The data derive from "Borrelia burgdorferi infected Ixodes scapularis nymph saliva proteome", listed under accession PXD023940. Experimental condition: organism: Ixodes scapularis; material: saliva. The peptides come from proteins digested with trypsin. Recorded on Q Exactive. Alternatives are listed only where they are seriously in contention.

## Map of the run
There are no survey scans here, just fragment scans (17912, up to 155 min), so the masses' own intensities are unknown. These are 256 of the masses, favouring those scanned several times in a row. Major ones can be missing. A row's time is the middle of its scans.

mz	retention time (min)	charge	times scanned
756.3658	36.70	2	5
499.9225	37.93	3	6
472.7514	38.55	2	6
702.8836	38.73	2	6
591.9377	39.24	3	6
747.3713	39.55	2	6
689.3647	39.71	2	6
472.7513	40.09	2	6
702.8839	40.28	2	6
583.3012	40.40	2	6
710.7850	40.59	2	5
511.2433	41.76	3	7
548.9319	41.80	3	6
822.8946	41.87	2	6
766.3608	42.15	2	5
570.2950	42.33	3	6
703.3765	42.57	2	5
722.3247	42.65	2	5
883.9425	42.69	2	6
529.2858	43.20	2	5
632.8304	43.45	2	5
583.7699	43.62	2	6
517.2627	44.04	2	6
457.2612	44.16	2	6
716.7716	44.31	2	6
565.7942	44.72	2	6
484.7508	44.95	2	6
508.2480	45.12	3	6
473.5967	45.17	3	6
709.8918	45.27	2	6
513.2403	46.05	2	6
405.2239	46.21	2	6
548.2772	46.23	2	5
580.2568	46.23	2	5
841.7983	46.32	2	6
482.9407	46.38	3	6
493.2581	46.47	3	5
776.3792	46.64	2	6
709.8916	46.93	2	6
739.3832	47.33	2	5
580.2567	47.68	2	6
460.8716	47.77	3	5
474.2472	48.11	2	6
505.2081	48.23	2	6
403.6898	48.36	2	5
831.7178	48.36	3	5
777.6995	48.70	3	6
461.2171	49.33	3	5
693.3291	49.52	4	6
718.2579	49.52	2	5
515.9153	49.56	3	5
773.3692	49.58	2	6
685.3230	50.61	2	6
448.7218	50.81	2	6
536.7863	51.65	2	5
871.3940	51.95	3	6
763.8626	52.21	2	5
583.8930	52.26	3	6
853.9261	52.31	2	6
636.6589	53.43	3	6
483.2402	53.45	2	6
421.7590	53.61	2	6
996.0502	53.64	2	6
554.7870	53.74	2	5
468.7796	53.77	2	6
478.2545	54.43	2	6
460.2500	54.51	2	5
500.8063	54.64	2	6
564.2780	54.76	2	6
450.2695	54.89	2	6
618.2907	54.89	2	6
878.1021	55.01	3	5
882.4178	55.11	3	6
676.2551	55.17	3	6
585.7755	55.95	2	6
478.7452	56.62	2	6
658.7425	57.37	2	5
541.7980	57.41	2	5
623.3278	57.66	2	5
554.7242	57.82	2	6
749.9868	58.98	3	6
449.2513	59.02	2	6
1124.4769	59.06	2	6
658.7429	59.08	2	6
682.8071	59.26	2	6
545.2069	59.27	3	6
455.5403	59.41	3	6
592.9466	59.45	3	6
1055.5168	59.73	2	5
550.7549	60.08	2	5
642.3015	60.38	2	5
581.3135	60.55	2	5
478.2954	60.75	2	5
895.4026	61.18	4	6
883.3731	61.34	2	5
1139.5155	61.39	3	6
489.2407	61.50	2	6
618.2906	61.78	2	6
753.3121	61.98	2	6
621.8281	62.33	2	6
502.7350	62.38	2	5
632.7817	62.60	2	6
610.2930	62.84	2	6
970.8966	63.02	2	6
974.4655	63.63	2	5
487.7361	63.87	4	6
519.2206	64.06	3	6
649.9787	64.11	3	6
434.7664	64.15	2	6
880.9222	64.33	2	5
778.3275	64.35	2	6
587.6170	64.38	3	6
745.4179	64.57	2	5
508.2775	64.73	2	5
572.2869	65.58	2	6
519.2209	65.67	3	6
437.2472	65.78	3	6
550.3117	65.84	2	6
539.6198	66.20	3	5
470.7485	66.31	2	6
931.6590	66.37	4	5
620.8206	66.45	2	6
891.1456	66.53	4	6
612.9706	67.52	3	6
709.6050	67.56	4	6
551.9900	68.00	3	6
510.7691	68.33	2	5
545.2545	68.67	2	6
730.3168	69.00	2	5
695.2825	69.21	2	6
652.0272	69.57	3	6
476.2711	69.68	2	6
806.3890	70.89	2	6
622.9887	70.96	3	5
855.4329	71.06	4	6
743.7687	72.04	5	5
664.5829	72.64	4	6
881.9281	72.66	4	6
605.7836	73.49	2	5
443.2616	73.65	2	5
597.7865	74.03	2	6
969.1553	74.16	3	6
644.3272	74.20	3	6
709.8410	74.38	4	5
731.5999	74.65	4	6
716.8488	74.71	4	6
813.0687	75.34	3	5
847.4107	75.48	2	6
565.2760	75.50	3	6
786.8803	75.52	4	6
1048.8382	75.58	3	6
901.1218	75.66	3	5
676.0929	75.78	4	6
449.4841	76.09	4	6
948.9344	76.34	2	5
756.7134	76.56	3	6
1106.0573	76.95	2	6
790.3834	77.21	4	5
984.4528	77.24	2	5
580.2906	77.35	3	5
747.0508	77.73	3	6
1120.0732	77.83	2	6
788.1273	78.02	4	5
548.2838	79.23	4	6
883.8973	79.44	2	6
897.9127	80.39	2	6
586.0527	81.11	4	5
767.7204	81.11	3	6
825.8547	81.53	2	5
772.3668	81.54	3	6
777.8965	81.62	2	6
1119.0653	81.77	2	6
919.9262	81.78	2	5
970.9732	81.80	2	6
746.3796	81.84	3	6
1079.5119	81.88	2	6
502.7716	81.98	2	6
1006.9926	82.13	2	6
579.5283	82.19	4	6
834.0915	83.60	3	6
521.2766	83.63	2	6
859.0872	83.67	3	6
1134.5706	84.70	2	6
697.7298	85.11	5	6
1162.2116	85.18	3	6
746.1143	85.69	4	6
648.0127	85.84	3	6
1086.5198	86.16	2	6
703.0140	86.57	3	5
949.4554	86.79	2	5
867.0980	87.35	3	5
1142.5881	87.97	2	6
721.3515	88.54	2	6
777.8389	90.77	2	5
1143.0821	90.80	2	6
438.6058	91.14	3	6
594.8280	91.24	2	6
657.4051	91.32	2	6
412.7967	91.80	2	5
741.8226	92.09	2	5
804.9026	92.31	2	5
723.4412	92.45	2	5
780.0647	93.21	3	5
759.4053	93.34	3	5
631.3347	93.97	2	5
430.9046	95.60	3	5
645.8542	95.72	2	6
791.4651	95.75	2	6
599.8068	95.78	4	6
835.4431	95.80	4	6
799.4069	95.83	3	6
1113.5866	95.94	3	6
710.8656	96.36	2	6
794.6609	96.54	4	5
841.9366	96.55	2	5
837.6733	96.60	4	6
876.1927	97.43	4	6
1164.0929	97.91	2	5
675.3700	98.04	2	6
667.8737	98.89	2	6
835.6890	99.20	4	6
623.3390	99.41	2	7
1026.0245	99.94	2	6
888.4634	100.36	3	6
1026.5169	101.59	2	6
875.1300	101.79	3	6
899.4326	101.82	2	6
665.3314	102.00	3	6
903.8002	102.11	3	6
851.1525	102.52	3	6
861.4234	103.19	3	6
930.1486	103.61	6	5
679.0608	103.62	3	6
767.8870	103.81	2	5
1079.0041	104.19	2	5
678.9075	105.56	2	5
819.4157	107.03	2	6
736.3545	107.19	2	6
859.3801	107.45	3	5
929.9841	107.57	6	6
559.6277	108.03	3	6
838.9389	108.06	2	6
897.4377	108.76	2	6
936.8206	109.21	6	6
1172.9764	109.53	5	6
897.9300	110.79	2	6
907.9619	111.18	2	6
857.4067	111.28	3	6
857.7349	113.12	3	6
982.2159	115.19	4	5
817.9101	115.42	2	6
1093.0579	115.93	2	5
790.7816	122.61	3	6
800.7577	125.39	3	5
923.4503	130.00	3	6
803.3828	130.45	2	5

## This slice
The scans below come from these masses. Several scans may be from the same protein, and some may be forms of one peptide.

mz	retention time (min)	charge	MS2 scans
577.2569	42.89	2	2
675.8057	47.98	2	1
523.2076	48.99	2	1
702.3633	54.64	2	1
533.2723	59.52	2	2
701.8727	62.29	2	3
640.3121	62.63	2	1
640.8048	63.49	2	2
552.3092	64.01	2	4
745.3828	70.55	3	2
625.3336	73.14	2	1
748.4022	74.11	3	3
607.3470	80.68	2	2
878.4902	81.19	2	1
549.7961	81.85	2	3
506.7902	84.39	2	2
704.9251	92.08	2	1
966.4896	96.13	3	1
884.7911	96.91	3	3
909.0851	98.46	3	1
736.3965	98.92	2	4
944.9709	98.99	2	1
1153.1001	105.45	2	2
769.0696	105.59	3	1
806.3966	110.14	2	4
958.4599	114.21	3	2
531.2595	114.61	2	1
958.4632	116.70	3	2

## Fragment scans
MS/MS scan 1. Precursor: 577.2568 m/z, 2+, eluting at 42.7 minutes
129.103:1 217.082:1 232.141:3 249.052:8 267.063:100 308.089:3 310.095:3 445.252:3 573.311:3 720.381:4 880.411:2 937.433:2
Marked peaks: y2 = 232.141, y4 = 445.252, y5 = 573.311, y6 = 720.381, y7 = 880.411, y8 = 937.433, b2 = 217.082
Potential peptides:
#1 TN(+0.98)GC(+57.02)FQNVGR	90%
From: TEP1-F (A0A4D5RH81)

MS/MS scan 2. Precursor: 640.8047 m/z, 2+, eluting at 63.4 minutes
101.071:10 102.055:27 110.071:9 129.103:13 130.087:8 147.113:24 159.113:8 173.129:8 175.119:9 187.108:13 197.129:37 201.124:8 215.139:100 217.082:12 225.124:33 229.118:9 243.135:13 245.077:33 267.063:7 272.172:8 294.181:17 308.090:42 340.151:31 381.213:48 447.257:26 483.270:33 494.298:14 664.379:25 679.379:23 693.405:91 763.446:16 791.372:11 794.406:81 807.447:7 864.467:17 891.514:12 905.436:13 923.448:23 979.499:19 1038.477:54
Marked peaks: y1 = 147.113, y2 = 294.181, y3 = 381.213, y4 = 494.298, y6 = 679.379, y7 = 794.406, y8 = 923.448, y9 = 1038.477, b2 = 243.135, y1-H2O = 129.103, y1-NH3 = 130.087, y8-H2O = 905.436, b2-H2O = 225.124, b3-H2O = 340.151, a1 = 102.055, a2 = 215.139, int(LS-CO) = 173.129, int(LS) = 201.124, int(DE-CO) = 217.082, int(LD) = 229.118, int(DE) = 245.077, Q immonium = 101.071
Potential peptides:
#1 ELDEN(+0.98)GQLSFK	99%
From: TEP1-F (A0A4D5RH81)

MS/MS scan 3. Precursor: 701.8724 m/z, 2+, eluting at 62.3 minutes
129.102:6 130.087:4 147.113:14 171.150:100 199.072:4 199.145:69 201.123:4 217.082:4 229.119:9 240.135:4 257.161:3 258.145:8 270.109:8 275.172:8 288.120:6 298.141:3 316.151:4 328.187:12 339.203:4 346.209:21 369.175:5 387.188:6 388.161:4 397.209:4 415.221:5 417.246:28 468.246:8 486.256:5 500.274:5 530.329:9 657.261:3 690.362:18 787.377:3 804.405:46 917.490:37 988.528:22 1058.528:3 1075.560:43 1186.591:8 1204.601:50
Marked peaks: y1 = 147.113, y2 = 275.172, y3 = 346.209, y4 = 417.246, y5 = 530.329, y6 = 690.362, y7 = 804.405, y8 = 917.490, y9 = 988.528, y10 = 1075.560, y11 = 1204.601, b2 = 199.145, b3 = 328.187, b4 = 415.221, b5 = 486.256, y1-H2O = 129.102, y1-NH3 = 130.087, y2-H2O = 257.161, y2-NH3 = 258.145, y7-NH3 = 787.377, y10-NH3 = 1058.528, y11-H2O = 1186.591, b4-H2O = 397.209, b5-H2O = 468.246, a2 = 171.150, int(ES-H2O) = 199.072, int(VE-CO) = 201.123, int(ES) = 217.082, int(VE) = 229.119, int(ESA-H2O) = 270.109, int(ESA) = 288.120, int(VES-H2O) = 298.141, int(VES) = 316.151, int(VESA) = 387.188
Potential peptides:
#1 VVESALNC(+57.02)IAAQK	99%
From: TEP1-F (A0A4D5RH81)

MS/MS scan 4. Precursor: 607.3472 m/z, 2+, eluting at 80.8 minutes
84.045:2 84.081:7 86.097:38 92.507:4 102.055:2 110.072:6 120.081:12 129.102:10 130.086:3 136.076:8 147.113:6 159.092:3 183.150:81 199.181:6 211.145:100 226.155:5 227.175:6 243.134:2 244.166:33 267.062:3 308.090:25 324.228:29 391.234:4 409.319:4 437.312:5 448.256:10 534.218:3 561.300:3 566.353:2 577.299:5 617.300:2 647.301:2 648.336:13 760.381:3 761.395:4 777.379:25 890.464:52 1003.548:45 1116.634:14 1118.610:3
Marked peaks: y1 = 147.113, y2 = 244.166, y3 = 391.234, y4 = 448.256, y5 = 577.299, y6 = 648.336, y7 = 777.379, y8 = 890.464, y9 = 1003.548, y10 = 1116.634, b2 = 211.145, b3 = 324.228, b4 = 437.312, b5 = 566.353, y1-H2O = 129.102, y1-NH3 = 130.086, y2-H2O = 226.155, a2 = 183.150, a4 = 409.319, int(LI-CO) = 199.181, int(LI) = 227.175, int(IE) = 243.134, E-H2O immonium = 84.045, K-NH3 immonium = 84.081, L/I immonium = 86.097, E immonium = 102.055, F immonium = 120.081
Potential peptides:
#1 PLIIEAEGFPK	99%
From: TEP1-F (A0A4D5RH81)

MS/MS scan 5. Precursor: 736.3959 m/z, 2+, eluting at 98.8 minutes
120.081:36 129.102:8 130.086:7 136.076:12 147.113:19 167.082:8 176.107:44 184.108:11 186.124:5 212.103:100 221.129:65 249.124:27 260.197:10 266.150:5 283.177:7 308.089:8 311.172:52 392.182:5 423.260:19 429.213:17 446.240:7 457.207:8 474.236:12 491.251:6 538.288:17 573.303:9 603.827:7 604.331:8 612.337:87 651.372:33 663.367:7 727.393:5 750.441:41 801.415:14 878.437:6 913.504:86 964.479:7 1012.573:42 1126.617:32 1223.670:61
Marked peaks: y1 = 147.113, y2 = 260.197, y3 = 423.260, y4 = 538.288, y5 = 651.372, y6 = 750.441, y7 = 913.504, y8 = 1012.573, y9 = 1126.617, y10 = 1223.670, y10²⁺ = 612.337, b2 = 249.124, y1-H2O = 129.102, y1-NH3 = 130.086, y10-NH3²⁺ = 603.827, a2 = 221.129, precursor-H2O²⁺ = 727.393, int(PN-CO) = 184.108, int(PN) = 212.103, int(PNV) = 311.172, int(LDY) = 392.182, int(PNVY) = 474.236, int(YVLD) = 491.251, int(PNVYV) = 573.303, F immonium = 120.081, Y immonium = 136.076, y10-NH3²⁺+i = 604.331
Potential peptides:
#1 FTPNVYVLDYLK	99%
From: TEP1-F (A0A4D5RH81)

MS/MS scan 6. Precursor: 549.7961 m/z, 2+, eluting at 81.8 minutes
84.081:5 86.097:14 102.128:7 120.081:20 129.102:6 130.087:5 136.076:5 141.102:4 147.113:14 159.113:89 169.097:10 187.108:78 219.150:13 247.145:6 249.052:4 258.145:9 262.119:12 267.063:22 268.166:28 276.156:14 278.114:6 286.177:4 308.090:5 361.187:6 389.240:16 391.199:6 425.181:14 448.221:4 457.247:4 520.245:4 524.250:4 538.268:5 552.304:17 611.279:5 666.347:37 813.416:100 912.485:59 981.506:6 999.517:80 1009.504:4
Marked peaks: y1 = 147.113, y2 = 276.156, y3 = 389.240, y4 = 552.304, y5 = 666.347, y6 = 813.416, y7 = 912.485, y8 = 999.517, b2 = 187.108, b3 = 286.177, y1-H2O = 129.102, y1-NH3 = 130.087, y2-H2O = 258.145, y8-H2O = 981.506, b2-H2O = 169.097, b3-H2O = 268.166, a2 = 159.113, int(VF-CO) = 219.150, int(VF) = 247.145, int(FN) = 262.119, int(NY) = 278.114, int(VFN) = 361.187, int(NYL) = 391.199, int(FNY) = 425.181, int(SVFN) = 448.221, int(NYLE) = 520.245, int(VFNY) = 524.250, int(FNYL) = 538.268, K-NH3 immonium = 84.081, L/I immonium = 86.097, F immonium = 120.081, Y immonium = 136.076
Potential peptides:
#1 VSVFNYLEK	99%
From: TEP1-F (A0A4D5RH81)

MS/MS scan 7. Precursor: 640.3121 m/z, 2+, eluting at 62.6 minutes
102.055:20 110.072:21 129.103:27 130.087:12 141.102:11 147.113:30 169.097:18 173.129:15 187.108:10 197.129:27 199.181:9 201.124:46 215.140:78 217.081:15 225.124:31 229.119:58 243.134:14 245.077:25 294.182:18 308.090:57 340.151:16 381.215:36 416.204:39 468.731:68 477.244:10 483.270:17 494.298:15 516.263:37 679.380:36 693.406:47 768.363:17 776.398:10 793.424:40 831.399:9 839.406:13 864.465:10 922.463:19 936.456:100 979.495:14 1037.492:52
Against scan 2, this peptide measures about 0.99 Da lighter. The peaks in common include that scan's b2, y1, y2, y3, y4 and y6. Shifted by that mass: that scan's y7 to 793.424, y8 to 922.463, y9 to 1037.492.
Marked peaks: y1 = 147.113, y2 = 294.182, y3 = 381.215, y4 = 494.298, y6 = 679.380, y7 = 793.424, y8 = 922.463, y9 = 1037.492, b2 = 243.134, y1-H2O = 129.103, y1-NH3 = 130.087, y7-NH3 = 776.398, b2-H2O = 225.124, b3-H2O = 340.151, a1 = 102.055, a2 = 215.140
Potential peptides:
#1 ELDENGQLSFK	99%
From: TEP1-F (A0A4D5RH81)
Looks chimeric with: VSLDGNPLPNPR (2+, m/z 639.84): b2 = 187.108, y4 = 483.270, y6 = 693.406, y8 = 864.465, y9 = 979.495

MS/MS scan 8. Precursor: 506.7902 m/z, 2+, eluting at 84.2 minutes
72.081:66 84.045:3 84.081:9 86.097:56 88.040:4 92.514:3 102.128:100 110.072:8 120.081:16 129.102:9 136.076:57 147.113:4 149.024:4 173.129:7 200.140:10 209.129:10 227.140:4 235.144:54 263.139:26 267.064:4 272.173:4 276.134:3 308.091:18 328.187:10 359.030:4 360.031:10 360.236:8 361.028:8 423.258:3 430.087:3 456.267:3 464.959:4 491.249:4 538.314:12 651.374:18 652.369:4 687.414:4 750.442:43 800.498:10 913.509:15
Relative to scan 5, this peptide measures about 459.21 Da lighter. The peaks in common include that scan's y1, y3, y5, y6 and y7.
Marked peaks: y1 = 147.113, y3 = 423.258, y5 = 651.374, y6 = 750.442, y7 = 913.509, b2 = 263.139, y1-H2O = 129.102, a2 = 235.144, int(VLD) = 328.187, int(YVLD) = 491.249, V immonium = 72.081, K-NH3 immonium = 84.081, L/I immonium = 86.097, D immonium = 88.040, Y immonium = 136.076
Potential peptides:
#1 VYVLDYLK	98%
From: TEP1-F (A0A4D5RH81)

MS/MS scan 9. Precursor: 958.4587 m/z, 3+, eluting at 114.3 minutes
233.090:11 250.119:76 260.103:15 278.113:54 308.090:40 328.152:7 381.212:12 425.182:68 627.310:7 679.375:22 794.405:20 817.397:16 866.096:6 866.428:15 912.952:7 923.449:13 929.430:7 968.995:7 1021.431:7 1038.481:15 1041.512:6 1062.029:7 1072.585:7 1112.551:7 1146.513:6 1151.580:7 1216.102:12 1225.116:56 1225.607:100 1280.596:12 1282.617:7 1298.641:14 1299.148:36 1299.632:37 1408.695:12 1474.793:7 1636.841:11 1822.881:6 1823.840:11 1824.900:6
Relative to scan 2, this peptide measures about 1592.76 Da heavier. Recurring here: scan 2's y3, y6, y7, y8 and y9.
Marked peaks: y3 = 381.212, y6 = 679.375, y7 = 794.405, y8 = 923.449, y9 = 1038.481, y11 = 1280.596, y12 = 1408.695, y15 = 1822.881, y20²⁺ = 1225.116, y21²⁺ = 1298.641, y21³⁺ = 866.096, b2 = 278.113, b3 = 425.182, y9-NH3 = 1021.431, y20-H2O²⁺ = 1216.102, b2-H2O = 260.103, a2 = 250.119, int(PET) = 328.152, int(PETWL) = 627.310, y21³⁺+i = 866.428, y21²⁺+i = 1299.148
Potential peptides:
#1 NYFPETWLWDLKELDEN(+0.98)GQLSFK	99%
From: TEP1-F (A0A4D5RH81)

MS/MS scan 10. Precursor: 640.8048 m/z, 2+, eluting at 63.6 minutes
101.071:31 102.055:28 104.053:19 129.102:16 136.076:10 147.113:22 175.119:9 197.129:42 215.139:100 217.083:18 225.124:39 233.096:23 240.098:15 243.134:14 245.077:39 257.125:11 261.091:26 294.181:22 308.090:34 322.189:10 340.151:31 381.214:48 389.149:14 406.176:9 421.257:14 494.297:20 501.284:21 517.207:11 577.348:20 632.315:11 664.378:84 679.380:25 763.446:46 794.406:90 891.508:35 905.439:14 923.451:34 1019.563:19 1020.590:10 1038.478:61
The same precursor as scan 2 and at about the same time. The peaks in common include scan 2's y1, y2, y3, y4, y6, y7, y8 and y9.
Marked peaks: y1 = 147.113, y2 = 294.181, y3 = 381.214, y4 = 494.297, y6 = 679.380, y7 = 794.406, y8 = 923.451, y9 = 1038.478, b2 = 243.134, y1-H2O = 129.102, y8-H2O = 905.439, b2-H2O = 225.124, b3-H2O = 340.151, a1 = 102.055, a2 = 215.139, int(DE-CO) = 217.083, int(DE) = 245.077, Q immonium = 101.071
Potential peptides:
#1 ELDEN(+0.98)GQLSFK	99%
From: TEP1-F (A0A4D5RH81)

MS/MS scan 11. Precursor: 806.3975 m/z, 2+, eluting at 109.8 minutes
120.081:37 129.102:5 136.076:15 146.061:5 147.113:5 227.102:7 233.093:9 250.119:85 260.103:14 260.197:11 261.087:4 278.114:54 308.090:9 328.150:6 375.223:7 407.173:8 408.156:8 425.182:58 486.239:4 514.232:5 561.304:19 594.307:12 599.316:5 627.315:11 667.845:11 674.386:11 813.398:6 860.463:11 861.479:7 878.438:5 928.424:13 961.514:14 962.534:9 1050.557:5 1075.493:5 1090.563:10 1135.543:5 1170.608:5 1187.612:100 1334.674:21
Relative to scan 9, this peptide measures about 1261.57 Da lighter. Shared peaks include that scan's b2 and b3. Shifted by that mass, divided by the ion's charge: that scan's y15 to 561.304 (y4 here), y21²⁺ to 667.845 (y10²⁺ here).
Marked peaks: y1 = 147.113, y2 = 260.197, y3 = 375.223, y4 = 561.304, y5 = 674.386, y6 = 860.463, y7 = 961.514, y8 = 1090.563, y9 = 1187.612, y9²⁺ = 594.307, y10 = 1334.674, y10²⁺ = 667.845, b2 = 278.114, b3 = 425.182, y1-H2O = 129.102, b2-H2O = 260.103, b2-NH3 = 261.087, b3-H2O = 407.173, b3-NH3 = 408.156, a2 = 250.119, int(PE) = 227.102, int(PET) = 328.150, int(PETW) = 514.232, int(PETWL) = 627.315, int(PETWLW) = 813.398, F immonium = 120.081, Y immonium = 136.076
Potential peptides:
#1 NYFPETWLWDLK	99%
From: TEP1-F (A0A4D5RH81)

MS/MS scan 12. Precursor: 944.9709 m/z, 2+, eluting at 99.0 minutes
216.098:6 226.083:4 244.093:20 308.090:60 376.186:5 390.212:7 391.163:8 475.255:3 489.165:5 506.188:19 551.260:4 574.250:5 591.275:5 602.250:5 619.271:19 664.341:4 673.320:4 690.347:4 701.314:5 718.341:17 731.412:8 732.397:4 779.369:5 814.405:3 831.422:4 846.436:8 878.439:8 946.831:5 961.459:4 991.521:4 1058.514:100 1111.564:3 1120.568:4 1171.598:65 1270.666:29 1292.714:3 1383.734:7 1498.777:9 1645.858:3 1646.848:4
Marked peaks: y4 = 390.212, y7 = 731.412, y8 = 846.436, y9 = 961.459, y10 = 1058.514, y11 = 1171.598, y12 = 1270.666, y13 = 1383.734, y14 = 1498.777, y15 = 1645.858, b2 = 244.093, b3 = 391.163, b4 = 506.188, b5 = 619.271, b6 = 718.341, b7 = 831.422, b2-H2O = 226.083, b4-NH3 = 489.165, b5-NH3 = 602.250, b6-NH3 = 701.314, b7-NH3 = 814.405, a2 = 216.098, a5 = 591.275, a6 = 690.347, int(FDL) = 376.186, int(FDLV) = 475.255, y15+i = 1646.848
Potential peptides:
#1 NEFDLVLPDDLVEGSAR	99%
From: TEP1-F (A0A4D5RH81)

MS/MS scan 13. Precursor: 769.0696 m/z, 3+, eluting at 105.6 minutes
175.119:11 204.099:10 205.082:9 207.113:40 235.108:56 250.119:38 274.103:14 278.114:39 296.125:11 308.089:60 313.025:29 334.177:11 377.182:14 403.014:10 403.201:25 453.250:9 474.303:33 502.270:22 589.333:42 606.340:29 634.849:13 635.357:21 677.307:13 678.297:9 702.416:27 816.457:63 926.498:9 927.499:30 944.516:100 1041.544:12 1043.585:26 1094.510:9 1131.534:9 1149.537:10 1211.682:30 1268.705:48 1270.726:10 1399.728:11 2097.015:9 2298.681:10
Marked peaks: y1 = 175.119, y4 = 474.303, y5 = 589.333, y6 = 702.416, y7 = 816.457, y8 = 944.516, y9 = 1043.585, y11 = 1211.682, y11²⁺ = 606.340, y12 = 1268.705, y12²⁺ = 634.849, y13 = 1399.728, b2 = 235.108, b3 = 334.177, b11 = 1094.510, y8-H2O = 926.498, y8-NH3 = 927.499, b4-H2O = 403.201, b5-H2O = 502.270, a2 = 207.113, int(TGD) = 274.103
Potential peptides:
#1 AYVSVTGDIMGPAVQNLDSLVR	99%
From: TEP1-F (A0A4D5RH81)

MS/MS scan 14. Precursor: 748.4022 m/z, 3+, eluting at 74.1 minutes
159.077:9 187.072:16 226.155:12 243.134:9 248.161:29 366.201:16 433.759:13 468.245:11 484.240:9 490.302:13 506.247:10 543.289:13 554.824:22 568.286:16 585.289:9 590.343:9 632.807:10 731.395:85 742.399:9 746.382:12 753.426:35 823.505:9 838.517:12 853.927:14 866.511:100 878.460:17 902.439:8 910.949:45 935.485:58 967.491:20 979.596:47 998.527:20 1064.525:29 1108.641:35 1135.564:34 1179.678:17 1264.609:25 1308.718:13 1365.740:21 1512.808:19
Marked peaks: y2 = 248.161, y4 = 506.247, y6 = 731.395, y6²⁺ = 366.201, y7 = 878.460, y8 = 935.485, y8²⁺ = 468.245, y9 = 1064.525, y10 = 1135.564, y10²⁺ = 568.286, y11 = 1264.609, y11²⁺ = 632.807, b2 = 187.072, b5 = 543.289, b7 = 753.426, b8 = 866.511, b8²⁺ = 433.759, b9 = 979.596, b9²⁺ = 490.302, b10 = 1108.641, b10²⁺ = 554.824, b11 = 1179.678, b11²⁺ = 590.343, b12 = 1308.718, b13 = 1365.740, b14 = 1512.808, b18²⁺ = 998.527, a2 = 159.077, a8 = 838.517, precursor-H2O³⁺ = 742.399, int(PK) = 226.155, int(IE) = 243.134, int(PKEE) = 484.240, int(PKEET) = 585.289
Potential peptides:
#1 DAVTRPLIIEAEGFPKEETK	99%
From: TEP1-F (A0A4D5RH81)

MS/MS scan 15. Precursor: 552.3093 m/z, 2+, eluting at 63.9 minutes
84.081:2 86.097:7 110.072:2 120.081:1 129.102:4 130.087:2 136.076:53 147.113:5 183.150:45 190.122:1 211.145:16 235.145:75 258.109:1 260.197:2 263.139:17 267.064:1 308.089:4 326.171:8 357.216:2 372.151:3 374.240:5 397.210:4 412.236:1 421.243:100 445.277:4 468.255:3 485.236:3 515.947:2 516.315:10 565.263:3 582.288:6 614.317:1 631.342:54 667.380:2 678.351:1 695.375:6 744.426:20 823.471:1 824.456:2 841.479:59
Marked peaks: y1 = 147.113, y2 = 260.197, y3 = 374.240, y4 = 445.277, y5 = 516.315, y6 = 631.342, y7 = 744.426, y8 = 841.479, y8²⁺ = 421.243, b2 = 263.139, y1-H2O = 129.102, y1-NH3 = 130.087, y3-NH3 = 357.216, y6-NH3 = 614.317, y8-H2O = 823.471, y8-NH3 = 824.456, y8-H2O²⁺ = 412.236, a2 = 235.145, int(PI-CO) = 183.150, int(PI) = 211.145, int(DAA) = 258.109, int(PID) = 326.171, int(DAAN) = 372.151, int(PIDA) = 397.210, int(PIDAAN) = 582.288, K-NH3 immonium = 84.081, L/I immonium = 86.097, Y immonium = 136.076
Potential peptides:
#1 YVPIDAANLK	99%
From: TEP1-F (A0A4D5RH81)

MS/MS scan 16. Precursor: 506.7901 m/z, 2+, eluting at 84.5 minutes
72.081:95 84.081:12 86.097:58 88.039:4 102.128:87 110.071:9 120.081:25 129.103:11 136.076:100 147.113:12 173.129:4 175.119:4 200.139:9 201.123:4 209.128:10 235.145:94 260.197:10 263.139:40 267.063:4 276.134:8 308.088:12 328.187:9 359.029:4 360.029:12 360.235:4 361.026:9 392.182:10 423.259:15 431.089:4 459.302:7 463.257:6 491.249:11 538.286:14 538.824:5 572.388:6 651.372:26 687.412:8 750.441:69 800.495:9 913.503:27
Same precursor as scan 8 and at about the same time. Shared peaks include scan 8's b2, y1, y3, y5, y6 and y7.
Marked peaks: y1 = 147.113, y2 = 260.197, y3 = 423.259, y4 = 538.286, y5 = 651.372, y6 = 750.441, y7 = 913.503, b2 = 263.139, y1-H2O = 129.103, a2 = 235.145, int(VLD) = 328.187, int(LDY) = 392.182, int(YVLD) = 491.249, V immonium = 72.081, K-NH3 immonium = 84.081, L/I immonium = 86.097, D immonium = 88.039, Y immonium = 136.076
Potential peptides:
#1 VYVLDYLK	99%
From: TEP1-F (A0A4D5RH81)

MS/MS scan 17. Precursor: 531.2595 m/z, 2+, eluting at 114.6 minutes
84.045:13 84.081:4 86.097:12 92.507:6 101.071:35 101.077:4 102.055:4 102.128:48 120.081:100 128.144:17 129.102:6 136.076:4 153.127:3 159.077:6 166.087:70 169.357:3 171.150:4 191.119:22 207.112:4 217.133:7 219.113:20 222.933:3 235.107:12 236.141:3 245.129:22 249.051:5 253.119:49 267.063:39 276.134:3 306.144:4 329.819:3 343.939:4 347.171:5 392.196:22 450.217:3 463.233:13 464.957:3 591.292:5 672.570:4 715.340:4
Marked peaks: y1 = 166.087, y2 = 253.119, y6 = 715.340, b2 = 219.113, b3 = 347.171, b5 = 591.292, y2-H2O = 235.107, y3-H2O = 306.144, a2 = 191.119, int(AS) = 159.077, int(PF-CO) = 217.133, int(PF) = 245.129, int(FQ) = 276.134, int(PFF) = 392.196, int(PFFA) = 463.233, Q-NH3 immonium = 84.045, Q immonium = 101.071, F immonium = 120.081
Potential peptides:
#1 AFQPFFASF	99%
From: TEP1-F (A0A4D5RH81)

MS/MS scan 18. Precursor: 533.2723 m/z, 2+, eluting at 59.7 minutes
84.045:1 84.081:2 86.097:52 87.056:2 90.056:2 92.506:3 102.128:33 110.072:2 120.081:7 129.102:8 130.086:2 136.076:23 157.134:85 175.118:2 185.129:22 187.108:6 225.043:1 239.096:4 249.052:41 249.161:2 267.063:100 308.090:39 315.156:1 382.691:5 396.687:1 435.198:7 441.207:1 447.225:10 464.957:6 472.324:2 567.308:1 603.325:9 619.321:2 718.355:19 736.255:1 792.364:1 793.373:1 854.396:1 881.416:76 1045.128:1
Marked peaks: y1 = 90.056, y4 = 447.225, y5 = 603.325, y6 = 718.355, y7 = 881.416, y7²⁺ = 441.207, b2 = 185.129, b5 = 619.321, a2 = 157.134, int(YDR) = 435.198, L/I immonium = 86.097, Y immonium = 136.076
Potential peptides:
#1 AIYDRPPYA	99%
From: TEP1-F (A0A4D5RH81)

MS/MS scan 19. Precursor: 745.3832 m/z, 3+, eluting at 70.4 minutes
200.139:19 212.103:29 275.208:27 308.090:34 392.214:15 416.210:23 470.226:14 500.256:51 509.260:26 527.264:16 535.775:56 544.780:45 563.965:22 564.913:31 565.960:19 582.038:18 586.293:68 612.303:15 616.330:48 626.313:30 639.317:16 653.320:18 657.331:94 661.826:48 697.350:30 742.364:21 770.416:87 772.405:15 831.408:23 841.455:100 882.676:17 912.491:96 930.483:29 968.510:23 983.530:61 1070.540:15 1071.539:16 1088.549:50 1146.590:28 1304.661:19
Marked peaks: y4 = 392.214, y6 = 586.293, y7 = 657.331, y8 = 770.416, y9 = 841.455, y10 = 912.491, y11 = 983.530, y12 = 1146.590, y14 = 1304.661, y20²⁺ = 968.510, b2 = 212.103, b8 = 831.408, b8²⁺ = 416.210, b9 = 930.483, b10²⁺ = 509.260, b11 = 1088.549, b11²⁺ = 544.780, b12²⁺ = 626.313, b13²⁺ = 661.826, b14²⁺ = 697.350, y2-H2O = 200.139, y7-H2O = 639.317, b7-H2O = 742.364, b10-H2O²⁺ = 500.256, b11-H2O = 1070.540, b11-H2O²⁺ = 535.775, b13-NH3²⁺ = 653.320, b11-H2O+i = 1071.539
Potential peptides:
#1 NPSPHNLAVSAYAAALAGHSSAK	99%
From: TEP1-F (A0A4D5RH81)

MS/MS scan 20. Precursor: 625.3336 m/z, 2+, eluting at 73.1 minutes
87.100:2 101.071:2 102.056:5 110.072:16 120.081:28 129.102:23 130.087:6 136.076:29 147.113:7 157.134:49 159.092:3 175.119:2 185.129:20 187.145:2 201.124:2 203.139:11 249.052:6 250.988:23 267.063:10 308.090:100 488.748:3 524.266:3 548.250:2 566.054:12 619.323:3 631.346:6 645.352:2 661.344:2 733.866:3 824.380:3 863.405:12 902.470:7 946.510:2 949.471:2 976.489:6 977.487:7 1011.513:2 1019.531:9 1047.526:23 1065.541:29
Against scan 18, this peptide measures about 184.12 Da heavier. Shared peaks include that scan's b2 and b5. Moved by the same mass: that scan's y4 to 631.346 (y6 here), y6 to 902.470 (y8 here), y7 to 1065.541 (y9 here).
Marked peaks: y2 = 203.139, y6 = 631.346, y8 = 902.470, y9 = 1065.541, b2 = 185.129, b5 = 619.323, b8 = 976.489, b8²⁺ = 488.748, b9 = 1047.526, b9²⁺ = 524.266, a2 = 157.134, a9 = 1019.531, Y immonium = 136.076, b8+i = 977.487
Potential peptides:
#1 AIYDRPPYALA	99%
From: TEP1-F (A0A4D5RH81)

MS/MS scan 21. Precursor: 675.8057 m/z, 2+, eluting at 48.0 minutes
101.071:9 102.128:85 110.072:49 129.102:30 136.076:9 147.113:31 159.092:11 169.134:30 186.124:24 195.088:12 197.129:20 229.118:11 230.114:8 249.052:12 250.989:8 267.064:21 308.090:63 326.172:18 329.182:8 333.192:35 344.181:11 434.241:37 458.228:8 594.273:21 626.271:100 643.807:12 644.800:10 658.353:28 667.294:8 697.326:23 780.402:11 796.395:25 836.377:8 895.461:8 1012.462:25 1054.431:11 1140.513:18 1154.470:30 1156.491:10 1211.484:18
Marked peaks: y1 = 147.113, y7 = 836.377, y10 = 1154.470, y11²⁺ = 626.271, b2 = 197.129, y1-H2O = 129.102, y11-CH4SO²⁺ = 594.273, a2 = 169.134, precursor-CH4SO²⁺ = 643.807, precursor-NH3²⁺ = 667.294, Q immonium = 101.071
Potential peptides:
#1 VPTGC(+57.02)GEQN(+0.98)M(+15.99)IK	45%
#2 VPTGC(+57.02)GEQ(+0.98)NM(+15.99)IK	10%
From: TEP1-F (A0A4D5RH81), if the peptide is right

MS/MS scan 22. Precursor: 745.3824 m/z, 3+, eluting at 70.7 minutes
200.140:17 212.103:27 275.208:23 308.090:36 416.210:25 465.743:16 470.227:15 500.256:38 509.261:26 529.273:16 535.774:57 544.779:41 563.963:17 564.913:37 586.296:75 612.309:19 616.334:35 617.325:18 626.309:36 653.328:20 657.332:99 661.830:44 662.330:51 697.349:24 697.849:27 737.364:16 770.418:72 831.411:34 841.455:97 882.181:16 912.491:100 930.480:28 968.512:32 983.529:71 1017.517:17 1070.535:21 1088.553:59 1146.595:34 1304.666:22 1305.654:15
The same precursor as scan 19 and at about the same time. Shared peaks include scan 19's y7, y8, y9, y10, y11, y12, y14 and y20²⁺.
Marked peaks: y5 = 529.273, y6 = 586.296, y7 = 657.332, y8 = 770.418, y9 = 841.455, y10 = 912.491, y11 = 983.529, y12 = 1146.595, y14 = 1304.666, y20²⁺ = 968.512, b2 = 212.103, b8 = 831.411, b8²⁺ = 416.210, b9 = 930.480, b9²⁺ = 465.743, b10 = 1017.517, b10²⁺ = 509.261, b11 = 1088.553, b11²⁺ = 544.779, b12²⁺ = 626.309, b13²⁺ = 661.830, b14²⁺ = 697.349, y2-H2O = 200.140, b10-H2O²⁺ = 500.256, b11-H2O = 1070.535, b11-H2O²⁺ = 535.774, b13²⁺+i = 662.330, b14²⁺+i = 697.849
Potential peptides:
#1 NPSPHNLAVSAYAAALAGHSSAK	99%
From: TEP1-F (A0A4D5RH81)

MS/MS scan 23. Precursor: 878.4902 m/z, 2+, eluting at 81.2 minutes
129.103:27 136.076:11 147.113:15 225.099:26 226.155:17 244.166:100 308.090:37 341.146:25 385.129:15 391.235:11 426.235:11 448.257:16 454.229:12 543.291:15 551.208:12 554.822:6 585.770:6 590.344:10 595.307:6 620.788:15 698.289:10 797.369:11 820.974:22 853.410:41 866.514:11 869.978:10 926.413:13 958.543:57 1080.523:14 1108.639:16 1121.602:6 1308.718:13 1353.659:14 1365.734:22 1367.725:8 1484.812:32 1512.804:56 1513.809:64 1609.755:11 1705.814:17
Relative to scan 14, this peptide measures about 487.22 Da lighter. Shared peaks include that scan's b5, b8, b10, b10²⁺, b11²⁺, b12, b13 and b14. Shifted by that mass: that scan's y7 to 391.235 (y3 here), y8 to 448.257 (y4 here).
Marked peaks: y1 = 147.113, y2 = 244.166, y3 = 391.235, y4 = 448.257, y15²⁺ = 820.974, b5 = 543.291, b8 = 866.514, b10 = 1108.639, b10²⁺ = 554.822, b11²⁺ = 590.344, b12 = 1308.718, b13 = 1365.734, b14 = 1512.804, y1-H2O = 129.103, y2-H2O = 226.155, a14 = 1484.812, precursor-NH3²⁺ = 869.978, b14+i = 1513.809
Potential peptides:
#1 DAVTRPLIIEAEGFPK	99%
From: TEP1-F (A0A4D5RH81)

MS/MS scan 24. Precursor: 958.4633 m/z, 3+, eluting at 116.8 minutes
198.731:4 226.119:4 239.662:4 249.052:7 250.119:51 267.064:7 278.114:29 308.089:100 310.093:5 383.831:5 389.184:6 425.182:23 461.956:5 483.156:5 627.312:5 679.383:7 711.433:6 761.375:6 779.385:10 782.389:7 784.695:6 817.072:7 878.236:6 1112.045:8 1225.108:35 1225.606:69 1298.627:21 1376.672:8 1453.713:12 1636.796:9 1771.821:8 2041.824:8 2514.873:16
The same precursor as scan 9, but 2 min later. The peaks in common include that scan's b2, b3, y6, y20²⁺ and y21²⁺.
Marked peaks: y6 = 679.383, y14 = 1636.796, y18²⁺ = 1112.045, y20²⁺ = 1225.108, y20³⁺ = 817.072, y21²⁺ = 1298.627, b2 = 278.114, b3 = 425.182, a2 = 250.119, int(PETWL) = 627.312, y20²⁺+i = 1225.606
Potential peptides:
#1 NYFPETWLWDLKELDEN(+0.98)GQLSFK	50%
From: TEP1-F (A0A4D5RH81), if the peptide is right

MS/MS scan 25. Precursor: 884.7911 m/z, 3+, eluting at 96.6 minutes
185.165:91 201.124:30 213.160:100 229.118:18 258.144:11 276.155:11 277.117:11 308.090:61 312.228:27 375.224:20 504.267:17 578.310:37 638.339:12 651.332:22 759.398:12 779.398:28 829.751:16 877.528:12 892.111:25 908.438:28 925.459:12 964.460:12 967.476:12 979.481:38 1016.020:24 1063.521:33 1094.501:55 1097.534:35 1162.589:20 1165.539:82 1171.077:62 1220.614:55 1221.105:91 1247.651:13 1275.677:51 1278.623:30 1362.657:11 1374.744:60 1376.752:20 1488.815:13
Marked peaks: y2 = 276.155, y3 = 375.224, y4 = 504.267, y5 = 651.332, y6 = 779.398, y7 = 908.438, y8 = 979.481, y9 = 1094.501, y10 = 1165.539, y11 = 1278.623, y18²⁺ = 1016.020, y19²⁺ = 1097.534, y20²⁺ = 1171.077, y21²⁺ = 1220.614, b2 = 213.160, b3 = 312.228, b7 = 877.528, b11 = 1275.677, b11²⁺ = 638.339, b12 = 1374.744, y2-H2O = 258.144, a2 = 185.165, int(EV-CO) = 201.124, int(EV) = 229.118, int(FE) = 277.117
Potential peptides:
#1 VLVFYVRPDGEVIADAEQFEVEK	99%
From: TEP1-F (A0A4D5RH81)

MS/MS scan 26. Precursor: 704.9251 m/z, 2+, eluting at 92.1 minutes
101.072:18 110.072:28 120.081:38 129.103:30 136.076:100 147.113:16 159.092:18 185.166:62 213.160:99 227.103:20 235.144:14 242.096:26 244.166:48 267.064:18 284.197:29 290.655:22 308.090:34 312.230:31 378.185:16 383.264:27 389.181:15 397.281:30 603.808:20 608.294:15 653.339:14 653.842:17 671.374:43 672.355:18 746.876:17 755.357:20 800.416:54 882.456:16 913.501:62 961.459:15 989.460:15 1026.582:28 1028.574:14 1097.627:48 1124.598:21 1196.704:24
Marked peaks: y1 = 147.113, y2 = 244.166, y7 = 671.374, y8 = 800.416, y9 = 913.501, y10 = 1026.582, y11 = 1097.627, y12 = 1196.704, b2 = 213.160, b3 = 312.230, b4 = 383.264, y1-H2O = 129.103, a2 = 185.166, int(EP) = 227.103, int(LVA) = 284.197, int(LVAL) = 397.281
Potential peptides:
#1 VLVALLEGGLAEPK	99%
From: TEP1-F (A0A4D5RH81)

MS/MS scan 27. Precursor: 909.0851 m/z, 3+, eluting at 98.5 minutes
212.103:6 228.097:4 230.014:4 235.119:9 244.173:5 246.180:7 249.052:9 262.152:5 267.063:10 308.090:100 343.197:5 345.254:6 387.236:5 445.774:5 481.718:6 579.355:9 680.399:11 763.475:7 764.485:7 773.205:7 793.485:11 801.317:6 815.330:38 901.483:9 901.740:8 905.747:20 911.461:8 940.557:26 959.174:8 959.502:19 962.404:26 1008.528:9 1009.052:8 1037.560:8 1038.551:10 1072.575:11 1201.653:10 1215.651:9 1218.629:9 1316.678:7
Marked peaks: y2 = 246.180, y3 = 345.254, y5 = 579.355, y6 = 680.399, y7 = 793.485, y8 = 940.557, y11 = 1215.651, y12 = 1316.678, b2 = 235.119, b8 = 815.330, b9 = 962.404
Potential peptides:
#1 HPDGSYSAFGTSDSTGSMFLTSFVVK	90%
From: TEP1-F (A0A4D5RH81)

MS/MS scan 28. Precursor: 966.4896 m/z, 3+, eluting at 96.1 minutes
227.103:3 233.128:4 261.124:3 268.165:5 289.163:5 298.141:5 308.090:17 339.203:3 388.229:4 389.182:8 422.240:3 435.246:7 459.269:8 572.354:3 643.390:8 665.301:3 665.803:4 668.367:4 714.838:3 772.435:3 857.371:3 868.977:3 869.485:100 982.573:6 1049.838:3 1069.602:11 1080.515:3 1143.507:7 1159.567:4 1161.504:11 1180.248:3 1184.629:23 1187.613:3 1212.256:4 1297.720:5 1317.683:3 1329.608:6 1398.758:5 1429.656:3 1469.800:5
Marked peaks: y2 = 289.163, y3 = 388.229, y4 = 459.269, y5 = 572.354, y6 = 643.390, y7 = 772.435, y8 = 869.485, y8²⁺ = 435.246, y9 = 982.573, y10 = 1069.602, y11 = 1184.629, y12 = 1297.720, y13 = 1398.758, y14 = 1469.800, y17²⁺ = 868.977, y24²⁺ = 1187.613, b12 = 1161.504, b14 = 1329.608, b8-H2O = 857.371, b12-H2O = 1143.507, int(PE) = 227.103, int(PAV) = 268.165, int(PEA) = 298.141, int(APAV) = 339.203
Potential peptides:
#1 VSYSSTSYTGGAPAVATLDSLPEAIAVNR	99%
From: TEP1-F (A0A4D5RH81)

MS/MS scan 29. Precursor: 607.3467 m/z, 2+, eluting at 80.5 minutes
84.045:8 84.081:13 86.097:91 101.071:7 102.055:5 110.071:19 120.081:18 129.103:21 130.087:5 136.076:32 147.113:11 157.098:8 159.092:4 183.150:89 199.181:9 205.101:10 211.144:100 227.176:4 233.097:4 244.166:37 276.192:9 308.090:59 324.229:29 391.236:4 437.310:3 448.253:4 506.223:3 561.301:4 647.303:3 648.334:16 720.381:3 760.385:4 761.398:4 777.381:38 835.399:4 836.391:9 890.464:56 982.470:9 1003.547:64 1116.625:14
Same precursor as scan 4 and at about the same time. The peaks in common include that scan's y2, y3, y4, y6, y7, y8, y9 and y10.
Marked peaks: y1 = 147.113, y2 = 244.166, y3 = 391.236, y4 = 448.253, y6 = 648.334, y7 = 777.381, y8 = 890.464, y9 = 1003.547, y10 = 1116.625, b2 = 211.144, b3 = 324.229, b4 = 437.310, y1-H2O = 129.103, y1-NH3 = 130.087, a2 = 183.150, int(LI-CO) = 199.181, int(LI) = 227.176, E-H2O immonium = 84.045, K-NH3 immonium = 84.081, L/I immonium = 86.097, E immonium = 102.055, F immonium = 120.081
Potential peptides:
#1 PLIIEAEGFPK	99%
From: TEP1-F (A0A4D5RH81)

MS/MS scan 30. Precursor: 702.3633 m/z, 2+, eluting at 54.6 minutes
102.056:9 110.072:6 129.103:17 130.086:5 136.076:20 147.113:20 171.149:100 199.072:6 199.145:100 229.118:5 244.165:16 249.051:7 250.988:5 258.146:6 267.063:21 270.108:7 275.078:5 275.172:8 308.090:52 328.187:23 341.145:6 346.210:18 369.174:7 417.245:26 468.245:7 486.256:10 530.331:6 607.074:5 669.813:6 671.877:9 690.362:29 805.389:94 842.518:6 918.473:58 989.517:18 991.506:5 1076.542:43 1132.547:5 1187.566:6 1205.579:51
Relative to scan 3, this peptide measures about 0.98 Da heavier. Shared peaks include that scan's b3, b5, y1, y2, y3, y4, y5 and y6. Moved by the same mass: scan 3's y7 to 805.389, y8 to 918.473, y9 to 989.517, y10 to 1076.542, y11 to 1205.579.
Marked peaks: y1 = 147.113, y2 = 275.172, y3 = 346.210, y4 = 417.245, y5 = 530.331, y6 = 690.362, y7 = 805.389, y8 = 918.473, y9 = 989.517, y10 = 1076.542, y11 = 1205.579, b2 = 199.145, b3 = 328.187, b5 = 486.256, y1-H2O = 129.103, y1-NH3 = 130.086, y2-NH3 = 258.146, y11-H2O = 1187.566, b5-H2O = 468.245, a2 = 171.149, int(VE) = 229.118, E immonium = 102.056
Potential peptides:
#1 VVESALN(+0.98)C(+57.02)IAAQK	99%
From: TEP1-F (A0A4D5RH81)

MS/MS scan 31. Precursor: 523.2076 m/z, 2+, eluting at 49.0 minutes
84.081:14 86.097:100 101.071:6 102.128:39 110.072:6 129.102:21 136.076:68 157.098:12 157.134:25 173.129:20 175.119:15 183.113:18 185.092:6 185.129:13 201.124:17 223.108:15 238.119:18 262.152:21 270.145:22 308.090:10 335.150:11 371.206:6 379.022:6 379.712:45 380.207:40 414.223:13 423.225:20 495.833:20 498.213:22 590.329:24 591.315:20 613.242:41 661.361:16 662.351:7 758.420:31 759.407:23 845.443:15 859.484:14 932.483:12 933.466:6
Marked peaks: y1 = 175.119, y2 = 335.150, y3 = 498.213, y4 = 613.242, Q immonium = 101.071, Y immonium = 136.076
Potential peptides:
#1 (-17.03)-QASYDYC(+57.02)R	99%
From: TEP1-F (A0A4D5RH81)

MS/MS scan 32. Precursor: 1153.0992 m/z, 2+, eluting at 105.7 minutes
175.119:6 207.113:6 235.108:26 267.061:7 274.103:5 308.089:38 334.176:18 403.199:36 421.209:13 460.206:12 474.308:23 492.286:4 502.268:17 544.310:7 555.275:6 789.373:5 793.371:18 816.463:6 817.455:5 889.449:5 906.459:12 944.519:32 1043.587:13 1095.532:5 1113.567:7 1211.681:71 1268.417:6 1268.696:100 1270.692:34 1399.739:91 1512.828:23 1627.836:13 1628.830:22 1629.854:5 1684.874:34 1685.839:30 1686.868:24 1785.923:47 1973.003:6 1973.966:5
Same neutral mass as scan 13, at another charge and at about the same time. The peaks in common include scan 13's y1, y4, y7, y8, y9, y11, y12 and y13.
Marked peaks: y1 = 175.119, y4 = 474.308, y7 = 816.463, y8 = 944.519, y9 = 1043.587, y11 = 1211.681, y12 = 1268.696, y13 = 1399.739, y14 = 1512.828, y16 = 1684.874, y17 = 1785.923, b2 = 235.108, b3 = 334.176, b4 = 421.209, b8 = 793.371, b9 = 906.459, b4-H2O = 403.199, b5-H2O = 502.268, a2 = 207.113, int(TGD) = 274.103
Potential peptides:
#1 AYVSVTGDIMGPAVQNLDSLVR	99%
From: TEP1-F (A0A4D5RH81)

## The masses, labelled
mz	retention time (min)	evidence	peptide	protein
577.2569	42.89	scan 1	TN(+0.98)GC(+57.02)FQNVGR	TEP1-F (A0A4D5RH81)
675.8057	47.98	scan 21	VPTGC(+57.02)GEQN(+0.98)M(+15.99)IK (only a guess)	TEP1-F (A0A4D5RH81), if the peptide is right
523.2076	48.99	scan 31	(-17.03)-QASYDYC(+57.02)R	TEP1-F (A0A4D5RH81)
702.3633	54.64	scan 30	VVESALN(+0.98)C(+57.02)IAAQK	TEP1-F (A0A4D5RH81)
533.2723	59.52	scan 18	AIYDRPPYA	TEP1-F (A0A4D5RH81)
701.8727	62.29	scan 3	VVESALNC(+57.02)IAAQK	TEP1-F (A0A4D5RH81)
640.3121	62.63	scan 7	ELDENGQLSFK	TEP1-F (A0A4D5RH81)
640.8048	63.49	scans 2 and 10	ELDEN(+0.98)GQLSFK	TEP1-F (A0A4D5RH81)
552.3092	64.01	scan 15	YVPIDAANLK	TEP1-F (A0A4D5RH81)
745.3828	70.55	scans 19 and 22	NPSPHNLAVSAYAAALAGHSSAK	TEP1-F (A0A4D5RH81)
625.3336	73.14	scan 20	AIYDRPPYALA	TEP1-F (A0A4D5RH81)
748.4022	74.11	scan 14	DAVTRPLIIEAEGFPKEETK	TEP1-F (A0A4D5RH81)
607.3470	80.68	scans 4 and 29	PLIIEAEGFPK	TEP1-F (A0A4D5RH81)
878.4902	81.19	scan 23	DAVTRPLIIEAEGFPK	TEP1-F (A0A4D5RH81)
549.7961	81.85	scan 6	VSVFNYLEK	TEP1-F (A0A4D5RH81)
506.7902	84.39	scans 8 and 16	VYVLDYLK	TEP1-F (A0A4D5RH81)
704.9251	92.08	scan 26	VLVALLEGGLAEPK	TEP1-F (A0A4D5RH81)
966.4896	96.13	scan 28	VSYSSTSYTGGAPAVATLDSLPEAIAVNR	TEP1-F (A0A4D5RH81)
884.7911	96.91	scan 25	VLVFYVRPDGEVIADAEQFEVEK	TEP1-F (A0A4D5RH81)
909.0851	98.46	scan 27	HPDGSYSAFGTSDSTGSMFLTSFVVK	TEP1-F (A0A4D5RH81)
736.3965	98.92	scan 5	FTPNVYVLDYLK	TEP1-F (A0A4D5RH81)
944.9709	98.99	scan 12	NEFDLVLPDDLVEGSAR	TEP1-F (A0A4D5RH81)
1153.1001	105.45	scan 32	AYVSVTGDIMGPAVQNLDSLVR	TEP1-F (A0A4D5RH81)
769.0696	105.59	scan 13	AYVSVTGDIMGPAVQNLDSLVR	TEP1-F (A0A4D5RH81)
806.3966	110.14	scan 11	NYFPETWLWDLK	TEP1-F (A0A4D5RH81)
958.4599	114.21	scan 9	NYFPETWLWDLKELDEN(+0.98)GQLSFK	TEP1-F (A0A4D5RH81)
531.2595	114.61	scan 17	AFQPFFASF	TEP1-F (A0A4D5RH81)
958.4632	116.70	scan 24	NYFPETWLWDLKELDEN(+0.98)GQLSFK (uncertain)	TEP1-F (A0A4D5RH81), if the peptide is right

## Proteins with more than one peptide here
- Scans 1, 2, 3, 4, 5, 6, 7, 8, 9, 10, 11, 12, 13, 14, 15, 16, 17, 18, 19, 20, 22, 23, 25, 26, 27, 28, 29, 30, 31 and 32: 23 peptides of TEP1-F (A0A4D5RH81). These scans cover residues 566-588, 661-668, 721-731, 737-765, 777-799, 832-840, 856-864, 937-956, 972-1010, 1023-1034, 1063-1088, 1096-1105, 1117-1126 and 1148-1197 of its 1486 residues. Scans 21 and 24 may belong here too.